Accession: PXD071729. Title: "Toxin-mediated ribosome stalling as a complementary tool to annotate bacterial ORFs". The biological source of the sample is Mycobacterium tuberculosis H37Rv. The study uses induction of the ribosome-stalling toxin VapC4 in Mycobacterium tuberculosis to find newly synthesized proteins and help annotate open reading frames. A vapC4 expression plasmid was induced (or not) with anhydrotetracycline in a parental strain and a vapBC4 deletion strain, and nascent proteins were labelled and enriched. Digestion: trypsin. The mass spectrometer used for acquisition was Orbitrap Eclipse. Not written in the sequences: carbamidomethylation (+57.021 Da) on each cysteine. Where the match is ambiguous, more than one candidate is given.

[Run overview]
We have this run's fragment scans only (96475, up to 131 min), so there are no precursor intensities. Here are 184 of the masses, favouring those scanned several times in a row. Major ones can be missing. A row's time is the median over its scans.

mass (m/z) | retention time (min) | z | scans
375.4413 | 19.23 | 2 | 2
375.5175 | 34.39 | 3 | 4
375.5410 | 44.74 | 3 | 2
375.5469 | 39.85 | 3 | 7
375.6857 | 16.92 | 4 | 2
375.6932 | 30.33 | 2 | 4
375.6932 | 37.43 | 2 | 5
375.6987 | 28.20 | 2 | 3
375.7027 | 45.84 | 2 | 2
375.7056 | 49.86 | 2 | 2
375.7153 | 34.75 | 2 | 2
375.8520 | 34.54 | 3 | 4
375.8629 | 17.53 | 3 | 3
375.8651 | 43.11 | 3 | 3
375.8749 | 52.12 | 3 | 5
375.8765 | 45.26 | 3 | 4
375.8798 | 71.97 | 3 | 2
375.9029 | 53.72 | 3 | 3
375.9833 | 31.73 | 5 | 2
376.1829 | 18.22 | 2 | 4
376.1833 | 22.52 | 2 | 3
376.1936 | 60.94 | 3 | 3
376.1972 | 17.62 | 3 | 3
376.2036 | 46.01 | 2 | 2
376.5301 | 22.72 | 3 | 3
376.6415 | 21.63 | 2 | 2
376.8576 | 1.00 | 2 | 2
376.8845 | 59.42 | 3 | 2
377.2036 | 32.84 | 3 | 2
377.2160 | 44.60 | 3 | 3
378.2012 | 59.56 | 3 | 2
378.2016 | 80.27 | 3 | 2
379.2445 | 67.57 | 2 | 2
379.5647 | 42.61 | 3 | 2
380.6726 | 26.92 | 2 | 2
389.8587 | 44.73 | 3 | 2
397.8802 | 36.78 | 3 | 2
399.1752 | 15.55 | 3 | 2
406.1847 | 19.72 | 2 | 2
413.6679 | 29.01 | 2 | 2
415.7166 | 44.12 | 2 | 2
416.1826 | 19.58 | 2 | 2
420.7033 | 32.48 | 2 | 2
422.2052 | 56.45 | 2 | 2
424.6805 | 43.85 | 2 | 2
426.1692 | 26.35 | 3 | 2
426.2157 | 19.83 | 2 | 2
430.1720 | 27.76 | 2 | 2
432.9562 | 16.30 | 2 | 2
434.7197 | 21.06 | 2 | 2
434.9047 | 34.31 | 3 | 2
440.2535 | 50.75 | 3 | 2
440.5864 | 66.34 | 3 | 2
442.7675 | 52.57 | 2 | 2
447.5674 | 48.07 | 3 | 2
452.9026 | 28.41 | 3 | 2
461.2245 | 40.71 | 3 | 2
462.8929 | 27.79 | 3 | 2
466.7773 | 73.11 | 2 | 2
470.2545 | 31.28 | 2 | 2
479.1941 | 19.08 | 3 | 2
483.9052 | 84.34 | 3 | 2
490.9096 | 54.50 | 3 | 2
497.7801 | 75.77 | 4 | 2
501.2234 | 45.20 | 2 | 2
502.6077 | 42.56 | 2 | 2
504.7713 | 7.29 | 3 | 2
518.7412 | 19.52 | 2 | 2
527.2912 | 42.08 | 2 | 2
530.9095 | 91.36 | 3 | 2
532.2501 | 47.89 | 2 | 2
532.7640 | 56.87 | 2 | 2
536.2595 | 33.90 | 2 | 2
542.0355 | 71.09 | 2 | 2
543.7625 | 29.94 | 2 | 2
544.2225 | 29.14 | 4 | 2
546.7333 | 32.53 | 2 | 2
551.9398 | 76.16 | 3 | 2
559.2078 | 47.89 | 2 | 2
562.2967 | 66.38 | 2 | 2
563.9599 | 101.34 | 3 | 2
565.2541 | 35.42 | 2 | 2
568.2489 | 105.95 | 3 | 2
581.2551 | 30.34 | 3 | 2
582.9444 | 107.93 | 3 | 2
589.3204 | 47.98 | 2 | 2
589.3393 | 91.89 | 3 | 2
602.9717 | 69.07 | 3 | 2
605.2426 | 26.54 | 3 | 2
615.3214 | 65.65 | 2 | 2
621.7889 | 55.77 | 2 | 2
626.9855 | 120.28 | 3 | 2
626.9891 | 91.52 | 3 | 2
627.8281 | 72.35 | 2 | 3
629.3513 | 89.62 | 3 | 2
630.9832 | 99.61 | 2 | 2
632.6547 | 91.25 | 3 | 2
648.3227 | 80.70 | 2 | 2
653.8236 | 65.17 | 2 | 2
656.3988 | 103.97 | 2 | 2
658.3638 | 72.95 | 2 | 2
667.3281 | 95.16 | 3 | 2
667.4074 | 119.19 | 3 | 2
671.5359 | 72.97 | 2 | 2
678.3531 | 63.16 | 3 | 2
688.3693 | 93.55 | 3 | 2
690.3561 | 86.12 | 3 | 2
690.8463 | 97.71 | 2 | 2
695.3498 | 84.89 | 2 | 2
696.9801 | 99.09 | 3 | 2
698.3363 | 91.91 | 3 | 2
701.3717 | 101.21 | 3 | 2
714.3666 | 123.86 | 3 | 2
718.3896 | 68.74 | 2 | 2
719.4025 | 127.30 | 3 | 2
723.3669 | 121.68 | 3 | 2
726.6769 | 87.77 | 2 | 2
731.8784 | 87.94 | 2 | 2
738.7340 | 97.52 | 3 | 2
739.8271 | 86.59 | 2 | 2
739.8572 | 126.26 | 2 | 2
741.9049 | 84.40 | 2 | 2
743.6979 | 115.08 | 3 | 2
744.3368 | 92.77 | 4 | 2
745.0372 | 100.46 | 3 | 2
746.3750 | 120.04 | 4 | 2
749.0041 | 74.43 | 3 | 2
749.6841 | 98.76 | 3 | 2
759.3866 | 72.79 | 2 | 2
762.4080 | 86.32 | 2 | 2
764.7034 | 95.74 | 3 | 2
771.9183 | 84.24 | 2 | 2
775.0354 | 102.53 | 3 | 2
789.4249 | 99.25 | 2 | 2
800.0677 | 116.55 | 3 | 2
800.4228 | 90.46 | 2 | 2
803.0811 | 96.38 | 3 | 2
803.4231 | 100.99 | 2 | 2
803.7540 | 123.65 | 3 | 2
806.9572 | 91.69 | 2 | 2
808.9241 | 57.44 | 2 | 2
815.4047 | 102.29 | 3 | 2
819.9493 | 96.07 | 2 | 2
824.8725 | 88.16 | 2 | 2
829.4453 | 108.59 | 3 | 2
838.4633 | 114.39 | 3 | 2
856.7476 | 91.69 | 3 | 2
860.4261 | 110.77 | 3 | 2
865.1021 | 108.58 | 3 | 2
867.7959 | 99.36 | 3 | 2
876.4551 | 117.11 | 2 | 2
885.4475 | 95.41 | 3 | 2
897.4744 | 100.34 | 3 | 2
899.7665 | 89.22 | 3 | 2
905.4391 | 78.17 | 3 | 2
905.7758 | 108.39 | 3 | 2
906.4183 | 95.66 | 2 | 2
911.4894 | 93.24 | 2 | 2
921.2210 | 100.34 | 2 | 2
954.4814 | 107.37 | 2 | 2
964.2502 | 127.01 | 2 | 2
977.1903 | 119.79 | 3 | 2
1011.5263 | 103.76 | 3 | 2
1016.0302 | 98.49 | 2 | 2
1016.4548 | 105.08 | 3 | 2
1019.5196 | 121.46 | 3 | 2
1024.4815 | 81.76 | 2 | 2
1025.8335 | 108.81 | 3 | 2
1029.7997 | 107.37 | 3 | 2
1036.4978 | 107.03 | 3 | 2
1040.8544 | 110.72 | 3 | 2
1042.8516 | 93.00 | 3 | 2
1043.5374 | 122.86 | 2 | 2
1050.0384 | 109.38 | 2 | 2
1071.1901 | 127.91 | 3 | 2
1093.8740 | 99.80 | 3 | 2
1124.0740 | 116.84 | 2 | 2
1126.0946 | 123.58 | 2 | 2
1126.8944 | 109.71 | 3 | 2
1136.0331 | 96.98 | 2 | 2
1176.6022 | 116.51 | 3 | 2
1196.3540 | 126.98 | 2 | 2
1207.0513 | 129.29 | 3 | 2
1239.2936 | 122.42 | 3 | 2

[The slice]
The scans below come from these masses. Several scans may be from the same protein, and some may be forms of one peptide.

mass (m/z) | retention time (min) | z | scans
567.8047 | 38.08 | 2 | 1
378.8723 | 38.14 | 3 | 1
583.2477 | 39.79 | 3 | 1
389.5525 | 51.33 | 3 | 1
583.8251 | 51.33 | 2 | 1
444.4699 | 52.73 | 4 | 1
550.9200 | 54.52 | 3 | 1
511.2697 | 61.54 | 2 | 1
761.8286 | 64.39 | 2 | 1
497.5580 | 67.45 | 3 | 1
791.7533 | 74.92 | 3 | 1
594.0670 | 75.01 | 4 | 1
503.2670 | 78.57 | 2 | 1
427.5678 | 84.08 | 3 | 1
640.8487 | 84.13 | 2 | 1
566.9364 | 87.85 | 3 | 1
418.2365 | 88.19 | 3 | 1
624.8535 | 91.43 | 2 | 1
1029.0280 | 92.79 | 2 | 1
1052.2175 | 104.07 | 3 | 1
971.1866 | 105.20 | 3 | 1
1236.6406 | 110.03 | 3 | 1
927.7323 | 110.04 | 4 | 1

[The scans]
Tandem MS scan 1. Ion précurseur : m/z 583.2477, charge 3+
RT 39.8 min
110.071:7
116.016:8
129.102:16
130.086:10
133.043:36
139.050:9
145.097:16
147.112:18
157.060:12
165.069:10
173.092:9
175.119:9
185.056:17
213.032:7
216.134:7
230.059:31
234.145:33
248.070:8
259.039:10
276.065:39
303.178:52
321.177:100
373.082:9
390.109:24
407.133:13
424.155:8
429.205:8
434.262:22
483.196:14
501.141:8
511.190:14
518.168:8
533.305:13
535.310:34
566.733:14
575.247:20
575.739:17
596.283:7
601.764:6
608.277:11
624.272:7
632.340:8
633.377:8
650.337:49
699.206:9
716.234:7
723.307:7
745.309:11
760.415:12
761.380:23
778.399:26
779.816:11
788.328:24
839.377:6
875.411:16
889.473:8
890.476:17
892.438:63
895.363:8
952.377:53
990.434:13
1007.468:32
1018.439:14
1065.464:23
Fragment assignments: [(110.071, "immonium H"), (145.097, "a2"), (173.092, "b2"), (175.119, "y1"), (303.178, "y2"), (601.764, "y10 2+"), (608.277, "y4"), (723.307, "y5"), (779.816, "y14-NH3 2+"), (788.328, "y14 2+"), (895.363, "y7"), (952.377, "y8"), (1065.464, "y9")]
Call: ATSGDNHLGGDDW(kyn)DQR
Estimated confidence: fairly high
From: Chaperone protein DnaK (dnaK, P9WMJ9)

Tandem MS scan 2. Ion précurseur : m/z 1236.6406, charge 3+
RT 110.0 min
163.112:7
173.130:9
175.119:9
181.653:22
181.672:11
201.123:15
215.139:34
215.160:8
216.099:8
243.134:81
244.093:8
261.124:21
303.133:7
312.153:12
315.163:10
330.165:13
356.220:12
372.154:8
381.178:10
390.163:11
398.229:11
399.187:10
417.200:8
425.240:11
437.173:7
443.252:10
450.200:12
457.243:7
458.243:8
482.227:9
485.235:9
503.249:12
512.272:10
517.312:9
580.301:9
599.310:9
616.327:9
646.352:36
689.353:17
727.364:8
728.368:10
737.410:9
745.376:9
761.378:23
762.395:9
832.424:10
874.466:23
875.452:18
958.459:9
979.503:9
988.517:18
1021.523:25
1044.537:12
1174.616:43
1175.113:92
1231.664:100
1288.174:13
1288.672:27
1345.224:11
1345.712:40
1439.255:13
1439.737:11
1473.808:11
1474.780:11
Fragment assignments: [(173.130, "internal LS-CO"), (175.119, "y1"), (201.123, "internal LS"), (215.139, "a2"), (216.099, "internal SQ"), (243.134, "b2"), (261.124, "internal PY"), (312.153, "internal ELS-H2O"), (315.163, "y5-NH3 2+"), (330.165, "internal ELS"), (356.220, "b3"), (390.163, "internal SSSQ"), (417.200, "internal ELSS"), (425.240, "b4-H2O"), (443.252, "b4"), (512.272, "b5-H2O"), (517.312, "y4"), (599.310, "b6-H2O"), (616.327, "y10 2+"), (646.352, "y5"), (689.353, "internal PYITVD"), (727.364, "b7-H2O"), (737.410, "y12 2+"), (745.376, "b7"), (761.378, "y6"), (874.466, "y7"), (979.503, "y17-NH3 2+"), (1021.523, "y8"), (1044.537, "y18 2+"), (1174.616, "y20 2+"), (1175.113, "y20 2+ isotope"), (1231.664, "y10"), (1288.174, "y22 2+"), (1288.672, "y22 2+ isotope"), (1345.712, "y11"), (1439.737, "b14-H2O"), (1473.808, "y12")]
Call: IELSSSQSTSINLPYITVDADKNPLFLDEQLTR
Estimated confidence: high
From: Chaperone protein DnaK (dnaK, P9WMJ9)

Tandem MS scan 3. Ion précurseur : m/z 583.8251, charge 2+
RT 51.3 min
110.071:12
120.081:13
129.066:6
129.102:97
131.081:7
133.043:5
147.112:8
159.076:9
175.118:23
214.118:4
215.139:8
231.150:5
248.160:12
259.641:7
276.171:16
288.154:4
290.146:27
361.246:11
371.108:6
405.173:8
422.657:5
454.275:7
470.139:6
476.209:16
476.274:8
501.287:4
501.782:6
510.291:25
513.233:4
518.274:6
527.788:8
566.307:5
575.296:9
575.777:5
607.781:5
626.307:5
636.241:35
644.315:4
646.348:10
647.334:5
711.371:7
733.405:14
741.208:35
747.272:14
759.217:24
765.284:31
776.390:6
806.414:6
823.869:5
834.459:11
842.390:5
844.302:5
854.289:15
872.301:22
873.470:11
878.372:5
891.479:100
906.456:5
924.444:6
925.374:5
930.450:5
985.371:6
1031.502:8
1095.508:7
Fragment assignments: [(120.081, "immonium F"), (129.102, "y1-H2O"), (147.112, "y1"), (248.160, "y2"), (276.171, "b2"), (361.246, "y3"), (476.274, "y4"), (501.287, "y10-H2O 2+"), (501.782, "y10-NH3 2+"), (510.291, "y10 2+"), (733.405, "y7"), (806.414, "b8"), (834.459, "y8"), (873.470, "y9-H2O"), (891.479, "y9")]
Call: FKGTSGIDLTK
Estimated confidence: high
From: Chaperone protein DnaK (dnaK, P9WMJ9)
Another precursor seems to contribute: ECCHGDLLECADDR (3+, m/z 583.89): y1 175.118, y2 290.146, y3 405.173, y4 476.209, y5 636.241, b6 759.217, y6 765.284, b7 872.301, y7 878.372

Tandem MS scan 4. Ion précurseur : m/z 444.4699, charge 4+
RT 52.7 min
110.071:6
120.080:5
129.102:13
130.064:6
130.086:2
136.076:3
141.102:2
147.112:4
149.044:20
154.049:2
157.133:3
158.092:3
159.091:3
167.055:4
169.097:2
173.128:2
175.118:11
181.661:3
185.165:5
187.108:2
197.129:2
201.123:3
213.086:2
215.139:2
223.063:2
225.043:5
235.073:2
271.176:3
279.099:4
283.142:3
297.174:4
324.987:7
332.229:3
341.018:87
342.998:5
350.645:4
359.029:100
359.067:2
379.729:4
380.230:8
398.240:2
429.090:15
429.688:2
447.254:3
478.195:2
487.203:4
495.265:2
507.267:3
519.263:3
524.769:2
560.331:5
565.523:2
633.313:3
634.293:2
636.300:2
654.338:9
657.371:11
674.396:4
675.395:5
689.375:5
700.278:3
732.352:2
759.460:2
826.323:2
Fragment assignments: [(110.071, "immonium H"), (129.102, "y1-H2O"), (130.086, "y1-NH3"), (147.112, "y1"), (159.091, "immonium W"), (297.174, "y8 3+"), (332.229, "y3"), (350.645, "b6 2+"), (447.254, "y4"), (478.195, "b8-H2O 2+"), (487.203, "b8 2+"), (560.331, "y5"), (689.375, "y6"), (700.278, "b6"), (732.352, "y13-H2O 2+")]
Call: RHM(ox)GSDWSIEIDGKK
Estimated confidence: fairly high
From: Chaperone protein DnaK (dnaK, P9WMJ9)

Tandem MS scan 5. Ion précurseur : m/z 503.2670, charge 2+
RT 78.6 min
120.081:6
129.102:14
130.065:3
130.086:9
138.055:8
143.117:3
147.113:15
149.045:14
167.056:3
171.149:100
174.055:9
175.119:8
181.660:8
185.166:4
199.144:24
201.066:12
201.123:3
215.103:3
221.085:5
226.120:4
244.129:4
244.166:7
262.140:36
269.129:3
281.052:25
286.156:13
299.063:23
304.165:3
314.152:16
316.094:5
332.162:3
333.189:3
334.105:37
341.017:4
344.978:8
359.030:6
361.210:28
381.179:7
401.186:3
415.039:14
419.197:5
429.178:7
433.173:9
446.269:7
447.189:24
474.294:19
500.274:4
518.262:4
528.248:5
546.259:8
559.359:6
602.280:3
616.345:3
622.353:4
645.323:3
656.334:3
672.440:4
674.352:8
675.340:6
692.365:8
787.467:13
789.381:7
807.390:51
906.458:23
Fragment assignments: [(129.102, "y1-H2O"), (130.086, "y1-NH3"), (147.113, "y1"), (171.149, "a2"), (199.144, "b2"), (215.103, "internal VD"), (244.129, "y2-H2O"), (262.140, "y2"), (304.165, "internal W(diox)L-CO"), (332.162, "internal W(diox)L"), (334.105, "internal DW(diox)"), (361.210, "y3"), (433.173, "internal VDW(diox)"), (447.189, "internal DW(diox)L"), (474.294, "y4"), (546.259, "internal VDW(diox)L"), (645.323, "b5"), (674.352, "y5-H2O"), (675.340, "y5-NH3"), (692.365, "y5"), (789.381, "y6-H2O"), (807.390, "y6"), (906.458, "y7")]
Call: VVDW(diox)LVDK
Estimated confidence: fairly high
From: Chaperone protein DnaK (dnaK, P9WMJ9)

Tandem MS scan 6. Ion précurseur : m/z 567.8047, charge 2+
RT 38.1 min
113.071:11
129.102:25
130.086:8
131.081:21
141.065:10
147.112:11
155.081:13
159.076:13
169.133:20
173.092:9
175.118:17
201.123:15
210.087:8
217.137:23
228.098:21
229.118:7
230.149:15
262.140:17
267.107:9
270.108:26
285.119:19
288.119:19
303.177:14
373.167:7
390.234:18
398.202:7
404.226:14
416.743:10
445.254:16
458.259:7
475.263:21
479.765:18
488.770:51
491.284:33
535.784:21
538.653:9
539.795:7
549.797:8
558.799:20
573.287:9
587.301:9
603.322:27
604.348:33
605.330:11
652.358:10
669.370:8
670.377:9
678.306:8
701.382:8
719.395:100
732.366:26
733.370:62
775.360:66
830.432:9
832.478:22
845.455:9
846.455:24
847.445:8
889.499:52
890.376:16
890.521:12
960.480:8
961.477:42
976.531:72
Fragment assignments: [(129.102, "y1-H2O"), (130.086, "y1-NH3"), (131.081, "a2"), (141.065, "b2-H2O"), (147.112, "y1"), (159.076, "b2"), (201.123, "internal ID-CO"), (228.098, "b3-H2O"), (229.118, "internal ID"), (230.149, "internal TK"), (262.140, "y2"), (285.119, "b4-H2O"), (390.234, "y3"), (398.202, "b5-H2O"), (416.743, "y7 2+"), (445.254, "y8 2+"), (458.259, "internal DLTK"), (479.765, "y9-H2O 2+"), (488.770, "y9 2+"), (491.284, "y4"), (558.799, "precursor-H2O 2+"), (701.382, "y6-H2O"), (719.395, "y6"), (832.478, "y7"), (889.499, "y8"), (976.531, "y9")]
Call: GTSGIDLTKDK
Estimated confidence: high
From: Chaperone protein DnaK (dnaK, P9WMJ9)
Another precursor seems to contribute: ATDLEQATGAR (2+, m/z 566.78): b2 173.092, y1 175.118, b3 288.119, y3 303.177, y4 404.226, y5 475.263, y6 603.322, y7 732.366, y9 960.480

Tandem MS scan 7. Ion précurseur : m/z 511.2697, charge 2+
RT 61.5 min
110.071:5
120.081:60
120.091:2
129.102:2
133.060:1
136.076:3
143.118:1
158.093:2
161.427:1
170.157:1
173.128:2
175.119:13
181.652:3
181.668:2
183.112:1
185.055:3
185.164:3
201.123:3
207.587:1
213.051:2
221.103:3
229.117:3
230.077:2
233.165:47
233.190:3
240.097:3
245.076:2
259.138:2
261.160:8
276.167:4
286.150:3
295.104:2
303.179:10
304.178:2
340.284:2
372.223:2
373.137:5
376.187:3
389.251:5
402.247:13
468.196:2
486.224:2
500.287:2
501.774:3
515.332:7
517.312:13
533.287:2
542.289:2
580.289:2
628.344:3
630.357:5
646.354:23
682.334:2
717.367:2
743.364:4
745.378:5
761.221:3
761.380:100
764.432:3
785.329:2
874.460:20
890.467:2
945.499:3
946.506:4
Relative to scan 2, the neutral mass is about 2686.38 Da lighter. Recurring here: scan 2's y1, y4, y5, y6 and y7.
Fragment assignments: [(120.081, "immonium F"), (158.093, "y1-NH3"), (175.119, "y1"), (201.123, "internal LD-CO"), (229.117, "internal LD"), (233.165, "a2"), (245.076, "internal DE"), (259.138, "y2-NH3"), (261.160, "b2"), (276.167, "y2"), (372.223, "y3-NH3"), (373.137, "internal DEQ"), (376.187, "b3"), (389.251, "y3"), (486.224, "internal LDEQ"), (500.287, "y4-NH3"), (517.312, "y4"), (628.344, "y5-H2O"), (646.354, "y5"), (743.364, "y6-H2O"), (761.380, "y6"), (874.460, "y7")]
Call: FLDEQLTR
Estimated confidence: high
From: Chaperone protein DnaK (dnaK, P9WMJ9)

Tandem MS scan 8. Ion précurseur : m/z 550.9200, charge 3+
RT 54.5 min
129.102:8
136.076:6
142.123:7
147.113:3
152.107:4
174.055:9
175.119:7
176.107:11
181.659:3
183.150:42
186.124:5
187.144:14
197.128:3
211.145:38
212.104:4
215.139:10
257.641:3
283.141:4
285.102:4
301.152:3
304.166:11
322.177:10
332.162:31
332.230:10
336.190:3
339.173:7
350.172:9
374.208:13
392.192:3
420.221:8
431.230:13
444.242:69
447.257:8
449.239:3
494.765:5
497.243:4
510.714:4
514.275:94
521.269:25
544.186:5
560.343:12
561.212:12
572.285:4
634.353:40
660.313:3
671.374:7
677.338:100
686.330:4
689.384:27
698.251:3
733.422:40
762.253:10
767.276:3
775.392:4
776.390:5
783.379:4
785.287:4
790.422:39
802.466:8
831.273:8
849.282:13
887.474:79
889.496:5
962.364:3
Fragment assignments: [(129.102, "y1-H2O"), (147.113, "y1"), (285.102, "b2"), (332.230, "y3"), (336.190, "y6-H2O 2+"), (447.257, "y4"), (544.186, "b5"), (560.343, "y5"), (671.374, "y6-H2O"), (689.384, "y6"), (698.251, "b6-CH4SO"), (762.253, "b6"), (785.287, "b7-CH4SO"), (802.466, "y7"), (831.273, "b7-H2O"), (849.282, "b7"), (889.496, "y8"), (962.364, "b8")]
Call: HM(ox)GSDW(diox)SIEIDGKK
Estimated confidence: low
From: Chaperone protein DnaK (dnaK, P9WMJ9), if the peptide is right

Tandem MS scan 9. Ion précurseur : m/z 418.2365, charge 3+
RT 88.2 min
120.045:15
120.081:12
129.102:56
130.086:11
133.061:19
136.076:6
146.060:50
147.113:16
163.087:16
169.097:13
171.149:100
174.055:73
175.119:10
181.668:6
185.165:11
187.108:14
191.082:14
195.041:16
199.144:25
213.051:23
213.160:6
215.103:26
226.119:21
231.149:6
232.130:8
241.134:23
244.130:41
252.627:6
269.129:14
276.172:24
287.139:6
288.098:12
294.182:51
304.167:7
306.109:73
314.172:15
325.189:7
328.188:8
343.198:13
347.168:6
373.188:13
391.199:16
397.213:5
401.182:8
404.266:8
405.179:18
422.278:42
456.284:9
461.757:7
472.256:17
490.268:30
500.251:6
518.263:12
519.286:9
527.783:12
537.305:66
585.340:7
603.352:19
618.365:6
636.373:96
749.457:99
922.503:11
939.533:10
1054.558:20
Against scan 5, this peptide measures about 247.17 Da heavier. The peaks in common include that scan's b2 and y1. Moved by the same mass: scan 5's y5 to 939.533 (y7 here), y6 to 1054.558 (y8 here).
Fragment assignments: [(120.081, "immonium F"), (129.102, "y1-H2O"), (130.086, "y1-NH3"), (147.113, "y1"), (171.149, "a2"), (185.165, "internal LV-CO"), (187.108, "internal VD-CO"), (199.144, "b2"), (213.160, "internal LV"), (215.103, "internal VD"), (244.130, "internal DK"), (276.172, "y2-H2O"), (294.182, "y2"), (304.167, "internal W(kyn)L"), (306.109, "internal DW(kyn)"), (314.172, "b3"), (328.188, "internal LVD"), (343.198, "internal VDK"), (391.199, "internal DKF"), (404.266, "y3-H2O"), (405.179, "internal VDW(kyn)"), (422.278, "y3"), (456.284, "internal LVDK"), (461.757, "y7-NH3 2+"), (490.268, "internal VDKF"), (518.263, "internal VDW(kyn)L"), (527.783, "y8 2+"), (537.305, "y4"), (618.365, "y5-H2O"), (636.373, "y5"), (749.457, "y6"), (922.503, "y7-NH3"), (939.533, "y7"), (1054.558, "y8")]
Call: VVDW(kyn)LVDKFK
Estimated confidence: fairly high
From: Chaperone protein DnaK (dnaK, P9WMJ9)

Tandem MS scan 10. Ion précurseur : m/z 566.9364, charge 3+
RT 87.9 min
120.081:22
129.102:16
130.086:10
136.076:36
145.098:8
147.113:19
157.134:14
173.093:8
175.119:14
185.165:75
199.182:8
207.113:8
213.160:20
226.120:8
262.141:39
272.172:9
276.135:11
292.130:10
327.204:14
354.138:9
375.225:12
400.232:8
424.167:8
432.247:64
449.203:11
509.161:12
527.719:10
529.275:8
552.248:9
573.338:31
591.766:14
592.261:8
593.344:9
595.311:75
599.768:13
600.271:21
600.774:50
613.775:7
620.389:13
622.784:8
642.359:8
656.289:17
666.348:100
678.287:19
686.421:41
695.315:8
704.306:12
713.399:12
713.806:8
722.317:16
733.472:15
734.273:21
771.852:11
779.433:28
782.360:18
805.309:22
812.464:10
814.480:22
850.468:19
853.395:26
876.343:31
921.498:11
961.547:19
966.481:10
Fragment assignments: [(129.102, "y1-H2O"), (130.086, "y1-NH3"), (136.076, "immonium Y"), (145.098, "internal TA-CO"), (147.113, "y1"), (173.093, "internal TA"), (185.165, "a2"), (213.160, "b2"), (262.141, "y2"), (292.130, "internal AYG"), (327.204, "b3"), (375.225, "y3"), (432.247, "y4"), (449.203, "internal YGLD"), (509.161, "b4"), (595.311, "y5"), (666.348, "y6"), (678.287, "y13-NH3 2+"), (779.433, "y7"), (850.468, "y8"), (921.498, "y9")]
Call: IVNEPTAAALAYGLDK + an iron(III) ion in place of three protons (+52.911 Da) (site open)
Estimated confidence: fairly high
From: Chaperone protein DnaK (dnaK, P9WMJ9)

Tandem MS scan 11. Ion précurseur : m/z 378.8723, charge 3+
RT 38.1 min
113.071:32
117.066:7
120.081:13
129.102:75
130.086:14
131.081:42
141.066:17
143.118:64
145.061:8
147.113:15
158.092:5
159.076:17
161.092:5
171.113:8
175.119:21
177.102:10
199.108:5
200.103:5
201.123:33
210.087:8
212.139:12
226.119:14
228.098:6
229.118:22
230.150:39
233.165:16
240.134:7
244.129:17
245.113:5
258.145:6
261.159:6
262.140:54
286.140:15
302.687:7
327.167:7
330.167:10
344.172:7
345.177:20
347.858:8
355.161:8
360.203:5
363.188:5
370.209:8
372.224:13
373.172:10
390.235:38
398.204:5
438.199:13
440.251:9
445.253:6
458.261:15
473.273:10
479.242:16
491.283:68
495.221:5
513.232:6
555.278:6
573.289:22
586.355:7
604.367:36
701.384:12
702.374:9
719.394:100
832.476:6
Same neutral mass as scan 6, in a different charge state and at about the same time. The peaks in common include scan 6's b2, y1, y2, y3, y4, y6, y7 and y8 2+.
Fragment assignments: [(117.066, "internal SG-CO"), (129.102, "y1-H2O"), (130.086, "y1-NH3"), (131.081, "a2"), (141.066, "b2-H2O"), (143.118, "internal GI-CO"), (145.061, "internal SG"), (147.113, "y1"), (159.076, "b2"), (171.113, "internal GI"), (201.123, "internal ID-CO"), (212.139, "internal TK-H2O"), (228.098, "b3-H2O"), (229.118, "internal ID"), (230.150, "internal TK"), (240.134, "internal SGI-H2O"), (244.129, "y2-H2O"), (245.113, "y2-NH3"), (258.145, "internal SGI"), (262.140, "y2"), (286.140, "internal GID"), (302.687, "y5 2+"), (327.167, "internal TKD-H2O"), (330.167, "internal DLT"), (345.177, "internal TKD"), (360.203, "y6 2+"), (372.224, "y3-H2O"), (373.172, "internal SGID"), (390.235, "y3"), (398.204, "b5-H2O"), (445.253, "y8 2+"), (458.261, "internal DLTK"), (473.273, "y4-H2O"), (491.283, "y4"), (513.232, "b6-H2O"), (586.355, "y5-H2O"), (604.367, "y5"), (701.384, "y6-H2O"), (702.374, "y6-NH3"), (719.394, "y6"), (832.476, "y7")]
Call: GTSGIDLTKDK
Estimated confidence: high
From: Chaperone protein DnaK (dnaK, P9WMJ9)

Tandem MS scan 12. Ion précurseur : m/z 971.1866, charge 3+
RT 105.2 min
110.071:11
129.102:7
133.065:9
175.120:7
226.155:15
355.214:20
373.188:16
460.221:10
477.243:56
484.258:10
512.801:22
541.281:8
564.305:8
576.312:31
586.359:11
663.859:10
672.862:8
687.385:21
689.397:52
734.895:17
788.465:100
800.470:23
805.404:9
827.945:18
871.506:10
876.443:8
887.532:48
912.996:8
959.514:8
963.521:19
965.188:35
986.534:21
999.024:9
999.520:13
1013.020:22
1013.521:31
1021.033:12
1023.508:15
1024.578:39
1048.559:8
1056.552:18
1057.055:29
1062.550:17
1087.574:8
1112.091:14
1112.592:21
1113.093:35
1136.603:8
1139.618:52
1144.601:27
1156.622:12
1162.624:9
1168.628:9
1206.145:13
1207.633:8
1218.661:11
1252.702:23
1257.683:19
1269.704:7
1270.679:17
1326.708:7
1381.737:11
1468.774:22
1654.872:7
Fragment assignments: [(110.071, "immonium H"), (175.120, "y1"), (226.155, "b2"), (355.214, "b3-H2O"), (373.188, "internal PFQ"), (460.221, "y5-NH3"), (477.243, "y5"), (484.258, "b4-NH3"), (512.801, "y10 2+"), (576.312, "y6"), (663.859, "b13-H2O 2+"), (672.862, "b13 2+"), (687.385, "b6"), (689.397, "y7"), (734.895, "y14 2+"), (788.465, "y8"), (800.470, "b7"), (827.945, "y16 2+"), (871.506, "b8"), (887.532, "y9"), (912.996, "y18 2+"), (963.521, "y19 2+"), (965.188, "precursor-H2O 3+"), (986.534, "b9"), (1013.020, "b19 2+"), (1021.033, "y20 2+"), (1024.578, "y10"), (1056.552, "y21 2+"), (1057.055, "y21 2+ isotope"), (1062.550, "b20 2+"), (1087.574, "b10"), (1112.091, "b21 2+"), (1112.592, "b21 2+ isotope"), (1113.093, "y22 2+"), (1139.618, "y11"), (1144.601, "b11"), (1162.624, "y23 2+"), (1168.628, "b22 2+"), (1206.145, "y24 2+"), (1252.702, "y12"), (1257.683, "b12"), (1326.708, "b13-H2O"), (1381.737, "y13"), (1468.774, "y14"), (1654.872, "y16")]
Call: KPFQSVIADTGISVSEIDHVVLVGGSTR
Estimated confidence: high
From: Chaperone protein DnaK (dnaK, P9WMJ9)
Another precursor seems to contribute: SAGTDAGLINLLDDPALSAK (2+, m/z 971.51): y6 586.359, b11 1013.521, y11 1156.622, y12 1269.704

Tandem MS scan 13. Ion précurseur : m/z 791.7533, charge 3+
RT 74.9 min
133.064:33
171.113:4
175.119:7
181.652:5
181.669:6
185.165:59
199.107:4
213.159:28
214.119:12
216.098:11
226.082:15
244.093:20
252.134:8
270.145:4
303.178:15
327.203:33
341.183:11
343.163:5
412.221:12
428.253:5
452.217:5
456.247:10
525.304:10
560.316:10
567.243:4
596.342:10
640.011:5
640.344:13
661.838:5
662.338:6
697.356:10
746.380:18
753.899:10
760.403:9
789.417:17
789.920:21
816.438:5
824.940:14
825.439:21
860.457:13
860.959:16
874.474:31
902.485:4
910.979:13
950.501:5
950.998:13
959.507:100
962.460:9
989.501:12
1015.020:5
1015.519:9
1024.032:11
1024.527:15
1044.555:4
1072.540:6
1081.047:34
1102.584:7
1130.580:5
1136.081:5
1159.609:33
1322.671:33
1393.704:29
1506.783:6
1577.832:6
Fragment assignments: [(171.113, "internal GL"), (175.119, "y1"), (185.165, "a2"), (199.107, "internal PT"), (213.159, "b2"), (214.119, "internal VN"), (216.098, "internal NE-CO"), (226.082, "internal NE-H2O"), (244.093, "internal NE"), (252.134, "internal PTA-H2O"), (270.145, "internal PTA"), (303.178, "y2"), (327.203, "b3"), (341.183, "internal PTAA"), (343.163, "internal VNE"), (412.221, "internal PTAAA"), (428.253, "a4"), (456.247, "b4"), (525.304, "internal PTAAAL"), (560.316, "y4"), (661.838, "y11 2+"), (662.338, "y11 2+ isotope"), (697.356, "y12 2+"), (746.380, "y6"), (753.899, "y13 2+"), (789.417, "y14 2+"), (789.920, "y14 2+ isotope"), (824.940, "y15 2+"), (825.439, "y15 2+ isotope"), (860.457, "y16 2+"), (860.959, "y16 2+ isotope"), (874.474, "y7"), (910.979, "y17 2+"), (950.501, "y18-H2O 2+"), (950.998, "y18-NH3 2+"), (959.507, "y18 2+"), (989.501, "y8"), (1015.020, "y19-H2O 2+"), (1015.519, "y19-NH3 2+"), (1024.032, "y19 2+"), (1024.527, "y19 2+ isotope"), (1072.540, "y20-NH3 2+"), (1081.047, "y20 2+"), (1102.584, "y9"), (1130.580, "y21 2+"), (1159.609, "y10"), (1322.671, "y11"), (1393.704, "y12"), (1506.783, "y13"), (1577.832, "y14")]
Call: IVNEPTAAALAYGLDKGEKEQR
Estimated confidence: high
From: Chaperone protein DnaK (dnaK, P9WMJ9)

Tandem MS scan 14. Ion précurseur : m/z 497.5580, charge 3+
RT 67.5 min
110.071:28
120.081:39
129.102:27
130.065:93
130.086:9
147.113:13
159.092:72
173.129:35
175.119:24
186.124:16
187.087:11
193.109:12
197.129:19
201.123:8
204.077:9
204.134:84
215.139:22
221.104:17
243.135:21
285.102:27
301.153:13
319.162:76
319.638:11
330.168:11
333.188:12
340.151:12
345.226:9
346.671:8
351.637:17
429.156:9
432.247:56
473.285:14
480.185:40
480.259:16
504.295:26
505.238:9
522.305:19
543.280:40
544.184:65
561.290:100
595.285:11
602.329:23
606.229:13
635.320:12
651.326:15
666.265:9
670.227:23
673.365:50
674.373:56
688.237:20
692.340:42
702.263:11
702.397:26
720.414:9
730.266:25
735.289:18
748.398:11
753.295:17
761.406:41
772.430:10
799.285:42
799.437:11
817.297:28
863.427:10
Fragment assignments: [(110.071, "immonium H"), (129.102, "y1-H2O"), (130.086, "y1-NH3"), (147.113, "y1"), (159.092, "immonium W"), (173.129, "internal SI-CO"), (186.124, "y2-H2O"), (201.123, "internal SI"), (204.134, "y2"), (215.139, "internal IE-CO"), (221.104, "b2-CH4SO"), (243.135, "internal IE"), (285.102, "b2"), (301.153, "y3-H2O"), (319.162, "y3"), (330.168, "internal SIE"), (429.156, "b4"), (432.247, "y4"), (480.185, "b5-CH4SO"), (543.280, "y5-H2O"), (544.184, "b5"), (561.290, "y5"), (666.265, "b6-CH4SO"), (674.373, "y6"), (702.263, "a6"), (730.266, "b6"), (753.295, "b7-CH4SO"), (761.406, "y7"), (799.285, "b7-H2O"), (817.297, "b7")]
Call: HM(ox)GSDWSIEIDGK
Estimated confidence: high
From: Chaperone protein DnaK (dnaK, P9WMJ9)
Another precursor seems to contribute: HGLLTPTVAEQAVR (3+, m/z 497.95): y1 175.119, y3 345.226, y4 473.285, b5 522.305, y5 602.329, y6 673.365, y7 772.430

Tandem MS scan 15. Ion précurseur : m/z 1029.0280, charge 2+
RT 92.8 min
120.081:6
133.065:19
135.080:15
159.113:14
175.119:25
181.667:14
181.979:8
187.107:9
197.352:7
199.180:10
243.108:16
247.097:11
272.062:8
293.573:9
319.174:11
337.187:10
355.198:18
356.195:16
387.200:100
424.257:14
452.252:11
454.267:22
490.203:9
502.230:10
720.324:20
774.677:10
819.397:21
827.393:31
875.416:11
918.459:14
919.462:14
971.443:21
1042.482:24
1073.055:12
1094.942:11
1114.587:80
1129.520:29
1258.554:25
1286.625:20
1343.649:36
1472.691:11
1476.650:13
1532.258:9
Fragment assignments: [(159.113, "a2"), (175.119, "y1"), (187.107, "b2"), (319.174, "y3"), (355.198, "b4-H2O"), (454.267, "b5-H2O"), (720.324, "y7"), (819.397, "y8"), (918.459, "y9"), (919.462, "y9 isotope"), (1114.587, "y11"), (1286.625, "y13"), (1343.649, "y14"), (1472.691, "y15")]
Call: SVVSVLEGGDPVVVANSEGSR
Estimated confidence: high
From: Chaperone protein DnaK (dnaK, P9WMJ9)

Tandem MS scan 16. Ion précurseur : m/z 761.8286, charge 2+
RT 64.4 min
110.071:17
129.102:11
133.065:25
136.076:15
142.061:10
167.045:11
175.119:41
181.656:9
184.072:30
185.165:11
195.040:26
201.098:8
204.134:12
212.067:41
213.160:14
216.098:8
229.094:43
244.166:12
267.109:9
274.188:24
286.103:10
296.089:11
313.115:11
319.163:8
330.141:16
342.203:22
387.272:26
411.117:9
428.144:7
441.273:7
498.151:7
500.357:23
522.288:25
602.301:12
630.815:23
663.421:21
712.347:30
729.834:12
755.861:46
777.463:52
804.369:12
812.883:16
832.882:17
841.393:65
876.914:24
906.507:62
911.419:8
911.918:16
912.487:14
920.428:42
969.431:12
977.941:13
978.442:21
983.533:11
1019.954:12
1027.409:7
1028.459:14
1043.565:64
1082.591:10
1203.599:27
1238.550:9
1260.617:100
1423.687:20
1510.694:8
Fragment assignments: none
Call: none found

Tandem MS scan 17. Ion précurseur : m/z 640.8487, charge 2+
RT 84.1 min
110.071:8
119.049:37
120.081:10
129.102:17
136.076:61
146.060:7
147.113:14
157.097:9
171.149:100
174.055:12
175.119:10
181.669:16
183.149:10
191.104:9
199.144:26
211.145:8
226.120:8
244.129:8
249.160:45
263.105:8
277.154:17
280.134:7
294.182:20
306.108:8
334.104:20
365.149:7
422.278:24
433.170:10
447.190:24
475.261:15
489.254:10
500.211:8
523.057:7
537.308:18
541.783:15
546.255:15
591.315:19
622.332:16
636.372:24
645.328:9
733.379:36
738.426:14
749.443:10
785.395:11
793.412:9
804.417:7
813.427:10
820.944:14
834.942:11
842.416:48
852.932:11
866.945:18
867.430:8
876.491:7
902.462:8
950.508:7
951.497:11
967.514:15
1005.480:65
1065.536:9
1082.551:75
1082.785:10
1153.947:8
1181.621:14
Compared with scan 5, the neutral mass is about 275.16 Da heavier. Recurring here: scan 5's b2, b5 and y1. Shifted by that mass: scan 5's y2 to 537.308 (y4 here), y3 to 636.372 (y5 here), y5 to 967.514 (y7 here), y6 to 1082.551 (y8 here), y7 to 1181.621 (y9 here).
Fragment assignments: [(120.081, "immonium F"), (129.102, "y1-H2O"), (147.113, "y1"), (171.149, "a2"), (199.144, "b2"), (277.154, "y2-NH3"), (294.182, "y2"), (422.278, "y3"), (433.170, "internal VDW(diox)"), (447.190, "internal DW(diox)L"), (475.261, "y7-H2O 2+"), (537.308, "y4"), (541.783, "y8 2+"), (546.255, "internal VDW(diox)L"), (591.315, "y9 2+"), (636.372, "y5"), (645.328, "b5"), (950.508, "y7-NH3"), (967.514, "y7"), (1065.536, "y8-NH3"), (1082.551, "y8"), (1181.621, "y9")]
Call: VVDW(diox)LVDKFK
Estimated confidence: fairly high
From: Chaperone protein DnaK (dnaK, P9WMJ9)

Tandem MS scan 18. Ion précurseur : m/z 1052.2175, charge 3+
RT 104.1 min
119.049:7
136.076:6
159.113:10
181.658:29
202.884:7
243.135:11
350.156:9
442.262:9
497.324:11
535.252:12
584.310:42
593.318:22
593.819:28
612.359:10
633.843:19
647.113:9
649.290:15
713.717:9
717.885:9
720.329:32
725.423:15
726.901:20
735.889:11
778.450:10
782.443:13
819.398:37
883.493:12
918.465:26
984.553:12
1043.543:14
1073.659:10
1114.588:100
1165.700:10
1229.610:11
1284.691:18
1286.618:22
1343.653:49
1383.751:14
Relative to scan 15, the neutral mass is about 1097.59 Da heavier. Shared peaks include that scan's y7, y8, y9, y11, y13 and y14. Shifted by that mass: that scan's b2 to 1284.691 (b13 here).
Fragment assignments: [(243.135, "internal LE"), (497.324, "b5"), (535.252, "y5"), (584.310, "b12-H2O 2+"), (593.318, "b12 2+"), (593.819, "b12 2+ isotope"), (633.843, "b13-H2O 2+"), (649.290, "y6"), (720.329, "y7"), (725.423, "b7"), (726.901, "b15-H2O 2+"), (735.889, "b15 2+"), (782.443, "b8"), (819.398, "y8"), (883.493, "b9"), (918.465, "y9"), (984.553, "b10"), (1114.588, "y11"), (1229.610, "y12"), (1284.691, "b13"), (1286.618, "y13"), (1343.653, "y14"), (1383.751, "b14")]
Call: RAVGIDLGTTNSVVSVLEGGDPVVVANSEGSR
Estimated confidence: high
From: Chaperone protein DnaK (dnaK, P9WMJ9)

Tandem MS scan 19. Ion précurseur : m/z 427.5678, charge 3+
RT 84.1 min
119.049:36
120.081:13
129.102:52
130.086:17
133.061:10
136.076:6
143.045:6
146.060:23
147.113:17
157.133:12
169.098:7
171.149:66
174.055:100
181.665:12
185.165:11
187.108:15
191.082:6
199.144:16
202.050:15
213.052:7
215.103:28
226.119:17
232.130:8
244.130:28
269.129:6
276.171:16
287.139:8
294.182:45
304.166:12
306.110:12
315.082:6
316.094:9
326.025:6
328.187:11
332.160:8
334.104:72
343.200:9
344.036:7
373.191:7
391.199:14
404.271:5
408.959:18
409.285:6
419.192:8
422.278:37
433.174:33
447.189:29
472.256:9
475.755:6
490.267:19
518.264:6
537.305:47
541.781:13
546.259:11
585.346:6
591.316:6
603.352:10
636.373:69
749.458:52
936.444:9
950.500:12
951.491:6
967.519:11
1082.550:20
The same neutral mass as scan 17, in a different charge state and at about the same time. The peaks in common include that scan's y2, y3, y4, y5, y7, y8, y8 2+ and y9 2+.
Fragment assignments: [(120.081, "immonium F"), (129.102, "y1-H2O"), (130.086, "y1-NH3"), (147.113, "y1"), (171.149, "a2"), (199.144, "b2"), (276.171, "y2-H2O"), (294.182, "y2"), (328.187, "internal LVD"), (343.200, "internal VDK"), (391.199, "internal DKF"), (422.278, "y3"), (433.174, "internal VDW(diox)"), (447.189, "internal DW(diox)L"), (475.755, "y7-NH3 2+"), (490.267, "internal VDKF"), (537.305, "y4"), (541.781, "y8 2+"), (546.259, "internal VDW(diox)L"), (591.316, "y9 2+"), (636.373, "y5"), (749.458, "y6"), (950.500, "y7-NH3"), (967.519, "y7"), (1082.550, "y8")]
Call: VVDW(diox)LVDKFK
Estimated confidence: fairly high
From: Chaperone protein DnaK (dnaK, P9WMJ9)

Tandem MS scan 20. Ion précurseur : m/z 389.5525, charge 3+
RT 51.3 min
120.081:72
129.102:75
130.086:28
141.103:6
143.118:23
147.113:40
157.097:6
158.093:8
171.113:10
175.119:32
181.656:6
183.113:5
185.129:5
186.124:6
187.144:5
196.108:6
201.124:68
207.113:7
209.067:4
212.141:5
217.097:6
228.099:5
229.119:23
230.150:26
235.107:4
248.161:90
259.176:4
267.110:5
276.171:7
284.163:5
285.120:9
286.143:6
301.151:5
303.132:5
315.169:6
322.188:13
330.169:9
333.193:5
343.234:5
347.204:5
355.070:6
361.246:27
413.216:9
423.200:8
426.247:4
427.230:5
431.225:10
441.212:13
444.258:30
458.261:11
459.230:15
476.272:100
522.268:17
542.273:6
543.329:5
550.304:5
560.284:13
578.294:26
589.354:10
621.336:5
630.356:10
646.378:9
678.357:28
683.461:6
The same neutral mass as scan 3, in a different charge state and at about the same time. The peaks in common include that scan's b2, y1, y2, y3 and y4.
Fragment assignments: [(120.081, "immonium F"), (129.102, "y1-H2O"), (130.086, "y1-NH3"), (143.118, "internal GI-CO"), (147.113, "y1"), (158.093, "b3-H2O 2+"), (171.113, "internal GI"), (186.124, "internal KG"), (201.124, "internal ID-CO"), (229.119, "internal ID"), (230.150, "y2-H2O"), (248.161, "y2"), (276.171, "b2"), (286.143, "internal GID"), (303.132, "internal GTSG"), (330.169, "internal DLT"), (333.193, "b3"), (343.234, "y3-H2O"), (361.246, "y3"), (458.261, "y4-H2O"), (476.272, "y4"), (560.284, "b6-H2O"), (578.294, "b6"), (589.354, "y5"), (646.378, "y6")]
Call: FKGTSGIDLTK
Estimated confidence: high
From: Chaperone protein DnaK (dnaK, P9WMJ9)

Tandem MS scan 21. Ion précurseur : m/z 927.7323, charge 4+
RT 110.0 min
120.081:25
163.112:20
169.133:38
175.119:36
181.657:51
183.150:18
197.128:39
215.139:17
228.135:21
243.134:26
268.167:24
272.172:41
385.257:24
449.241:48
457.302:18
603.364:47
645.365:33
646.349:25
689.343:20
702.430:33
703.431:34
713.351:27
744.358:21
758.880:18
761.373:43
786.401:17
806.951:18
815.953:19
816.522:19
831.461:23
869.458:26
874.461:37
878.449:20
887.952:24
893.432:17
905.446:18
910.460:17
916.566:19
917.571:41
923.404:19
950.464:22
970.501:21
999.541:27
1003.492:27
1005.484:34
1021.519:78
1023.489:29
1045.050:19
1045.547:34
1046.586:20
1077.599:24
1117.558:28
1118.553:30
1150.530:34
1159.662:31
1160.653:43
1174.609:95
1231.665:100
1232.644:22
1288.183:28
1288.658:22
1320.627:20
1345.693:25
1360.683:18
Same neutral mass as scan 2, at another charge and at about the same time. Recurring here: scan 2's y5, y6, y7, y8, y10, y11, y20 2+ and y22 2+.
Fragment assignments: [(120.081, "immonium F"), (175.119, "y1"), (215.139, "a2"), (243.134, "b2"), (646.349, "y5"), (744.358, "y6-NH3"), (761.373, "y6"), (786.401, "y13-NH3 2+"), (874.461, "y7"), (887.952, "y15 2+"), (1021.519, "y8"), (1117.558, "y19-NH3 2+"), (1174.609, "y20 2+"), (1231.665, "y10"), (1288.183, "y22 2+"), (1345.693, "y11"), (1360.683, "b13")]
Call: IELSSSQSTSINLPYITVDADKNPLFLDEQLTR
Estimated confidence: fairly high
From: Chaperone protein DnaK (dnaK, P9WMJ9)

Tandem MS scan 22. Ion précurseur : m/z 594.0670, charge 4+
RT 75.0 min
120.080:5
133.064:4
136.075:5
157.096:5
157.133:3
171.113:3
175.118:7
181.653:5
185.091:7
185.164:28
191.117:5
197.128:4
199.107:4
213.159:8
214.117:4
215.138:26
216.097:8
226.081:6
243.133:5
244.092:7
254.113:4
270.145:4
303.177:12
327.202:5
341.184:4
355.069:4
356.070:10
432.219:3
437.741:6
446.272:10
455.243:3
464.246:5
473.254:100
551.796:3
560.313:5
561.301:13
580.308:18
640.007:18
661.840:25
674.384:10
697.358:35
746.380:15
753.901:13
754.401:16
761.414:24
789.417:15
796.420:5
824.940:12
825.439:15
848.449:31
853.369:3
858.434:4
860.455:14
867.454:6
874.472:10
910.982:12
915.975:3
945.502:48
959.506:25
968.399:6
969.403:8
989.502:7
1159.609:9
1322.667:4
Same neutral mass as scan 13, at another charge and at about the same time. The peaks in common include scan 13's y11 2+, y12 2+, y13 2+, y14 2+, y15 2+, y16 2+, y17 2+ and y18 2+.
Fragment assignments: [(136.075, "immonium Y"), (171.113, "internal GL"), (175.118, "y1"), (185.164, "a2"), (199.107, "internal PT"), (213.159, "b2"), (214.117, "internal VN"), (216.097, "internal NE-CO"), (226.081, "internal NE-H2O"), (244.092, "internal NE"), (270.145, "internal PTA"), (303.177, "y2"), (327.202, "b3"), (341.184, "internal PTAA"), (432.219, "y3"), (437.741, "y7 2+"), (551.796, "y9 2+"), (560.313, "y4"), (580.308, "y10 2+"), (640.007, "y18 3+"), (661.840, "y11 2+"), (697.358, "y12 2+"), (746.380, "y6"), (753.901, "y13 2+"), (754.401, "y13 2+ isotope"), (789.417, "y14 2+"), (796.420, "b8"), (824.940, "y15 2+"), (825.439, "y15 2+ isotope"), (860.455, "y16 2+"), (867.454, "b9"), (874.472, "y7"), (910.982, "y17 2+"), (959.506, "y18 2+"), (989.502, "y8"), (1159.609, "y10"), (1322.667, "y11")]
Call: IVNEPTAAALAYGLDKGEKEQR
Estimated confidence: high
From: Chaperone protein DnaK (dnaK, P9WMJ9)
Another precursor seems to contribute: ELPSSLDSALR (2+, m/z 594.32): b2 243.133, y4 446.272, y5 561.301, y6 674.384, y7 761.414, y8 848.449, y9 945.502

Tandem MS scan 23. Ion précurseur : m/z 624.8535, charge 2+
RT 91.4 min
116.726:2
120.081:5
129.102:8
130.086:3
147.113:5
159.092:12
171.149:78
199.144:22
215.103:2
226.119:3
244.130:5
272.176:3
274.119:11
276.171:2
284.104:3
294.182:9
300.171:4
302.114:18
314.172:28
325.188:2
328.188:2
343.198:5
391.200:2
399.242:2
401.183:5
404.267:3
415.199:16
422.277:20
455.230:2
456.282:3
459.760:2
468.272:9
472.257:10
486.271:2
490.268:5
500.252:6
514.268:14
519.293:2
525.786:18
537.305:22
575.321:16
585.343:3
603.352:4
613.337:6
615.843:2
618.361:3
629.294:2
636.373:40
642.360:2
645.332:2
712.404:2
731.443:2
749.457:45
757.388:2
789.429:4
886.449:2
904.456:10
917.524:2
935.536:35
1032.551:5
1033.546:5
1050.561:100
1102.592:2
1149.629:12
Compared with scan 9, this peptide measures about 4.00 Da lighter. Recurring here: scan 9's b2, b3, y1, y2, y3, y4, y5 and y6. Moved by the same mass, divided by the ion's charge: scan 9's y7 to 935.536, y8 to 1050.561, y8 2+ to 525.786.
Fragment assignments: [(120.081, "immonium F"), (129.102, "y1-H2O"), (130.086, "y1-NH3"), (147.113, "y1"), (159.092, "immonium W"), (171.149, "a2"), (199.144, "b2"), (215.103, "internal VD"), (244.130, "internal DK"), (272.176, "internal WL-CO"), (274.119, "internal DW-CO"), (276.171, "y2-H2O"), (294.182, "y2"), (300.171, "internal WL"), (302.114, "internal DW"), (314.172, "b3"), (328.188, "internal LVD"), (343.198, "internal VDK"), (391.200, "internal DKF"), (399.242, "internal WLV"), (401.183, "internal VDW"), (404.267, "y3-H2O"), (415.199, "internal DWL"), (422.277, "y3"), (456.282, "internal LVDK"), (459.760, "y7-NH3 2+"), (468.272, "y7 2+"), (472.257, "a4"), (490.268, "internal VDKF"), (500.252, "b4"), (514.268, "internal VDWL"), (519.293, "y4-H2O"), (525.786, "y8 2+"), (537.305, "y4"), (575.321, "y9 2+"), (585.343, "a5"), (613.337, "b5"), (615.843, "precursor-H2O 2+"), (618.361, "y5-H2O"), (636.373, "y5"), (712.404, "b6"), (731.443, "y6-H2O"), (749.457, "y6"), (917.524, "y7-H2O"), (935.536, "y7"), (1032.551, "y8-H2O"), (1033.546, "y8-NH3"), (1050.561, "y8"), (1102.592, "b9"), (1149.629, "y9")]
Call: VVDWLVDKFK
Estimated confidence: high
From: Chaperone protein DnaK (dnaK, P9WMJ9)

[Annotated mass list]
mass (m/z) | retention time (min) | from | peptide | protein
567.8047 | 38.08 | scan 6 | GTSGIDLTKDK | dnaK
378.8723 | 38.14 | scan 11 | GTSGIDLTKDK | dnaK
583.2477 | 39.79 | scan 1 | ATSGDNHLGGDDW(kyn)DQR | dnaK
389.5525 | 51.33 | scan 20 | FKGTSGIDLTK | dnaK
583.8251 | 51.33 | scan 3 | FKGTSGIDLTK | dnaK
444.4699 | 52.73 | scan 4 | RHM(ox)GSDWSIEIDGKK | dnaK
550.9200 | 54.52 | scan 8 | HM(ox)GSDW(diox)SIEIDGKK (only a guess) | dnaK, if the peptide is right
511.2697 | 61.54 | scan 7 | FLDEQLTR | dnaK
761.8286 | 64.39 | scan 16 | unlabelled | -
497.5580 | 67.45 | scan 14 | HM(ox)GSDWSIEIDGK | dnaK
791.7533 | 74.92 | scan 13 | IVNEPTAAALAYGLDKGEKEQR | dnaK
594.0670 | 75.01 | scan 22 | IVNEPTAAALAYGLDKGEKEQR | dnaK
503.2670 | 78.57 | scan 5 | VVDW(diox)LVDK | dnaK
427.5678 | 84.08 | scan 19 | VVDW(diox)LVDKFK | dnaK
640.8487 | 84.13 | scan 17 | VVDW(diox)LVDKFK | dnaK
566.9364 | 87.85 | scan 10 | IVNEPTAAALAYGLDK plus an iron(III) ion in place of three protons (+52.911 Da), site not determined | dnaK
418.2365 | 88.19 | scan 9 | VVDW(kyn)LVDKFK | dnaK
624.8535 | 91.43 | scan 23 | VVDWLVDKFK | dnaK
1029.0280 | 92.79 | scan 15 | SVVSVLEGGDPVVVANSEGSR | dnaK
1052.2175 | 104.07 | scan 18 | RAVGIDLGTTNSVVSVLEGGDPVVVANSEGSR | dnaK
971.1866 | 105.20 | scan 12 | KPFQSVIADTGISVSEIDHVVLVGGSTR | dnaK
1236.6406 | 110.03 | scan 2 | IELSSSQSTSINLPYITVDADKNPLFLDEQLTR | dnaK
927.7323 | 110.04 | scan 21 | IELSSSQSTSINLPYITVDADKNPLFLDEQLTR | dnaK

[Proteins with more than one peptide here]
- Scans 1, 2, 3, 4, 5, 6, 7, 9, 10, 11, 12, 13, 14, 15, 17, 18, 19, 20, 21, 22 and 23: 14 peptides of Chaperone protein DnaK (dnaK, P9WMJ9). These scans cover residues 3-34, 71-85, 144-165, 192-228, 243-275 and 291-318 of its 625 residues. Scan 8 may belong here too.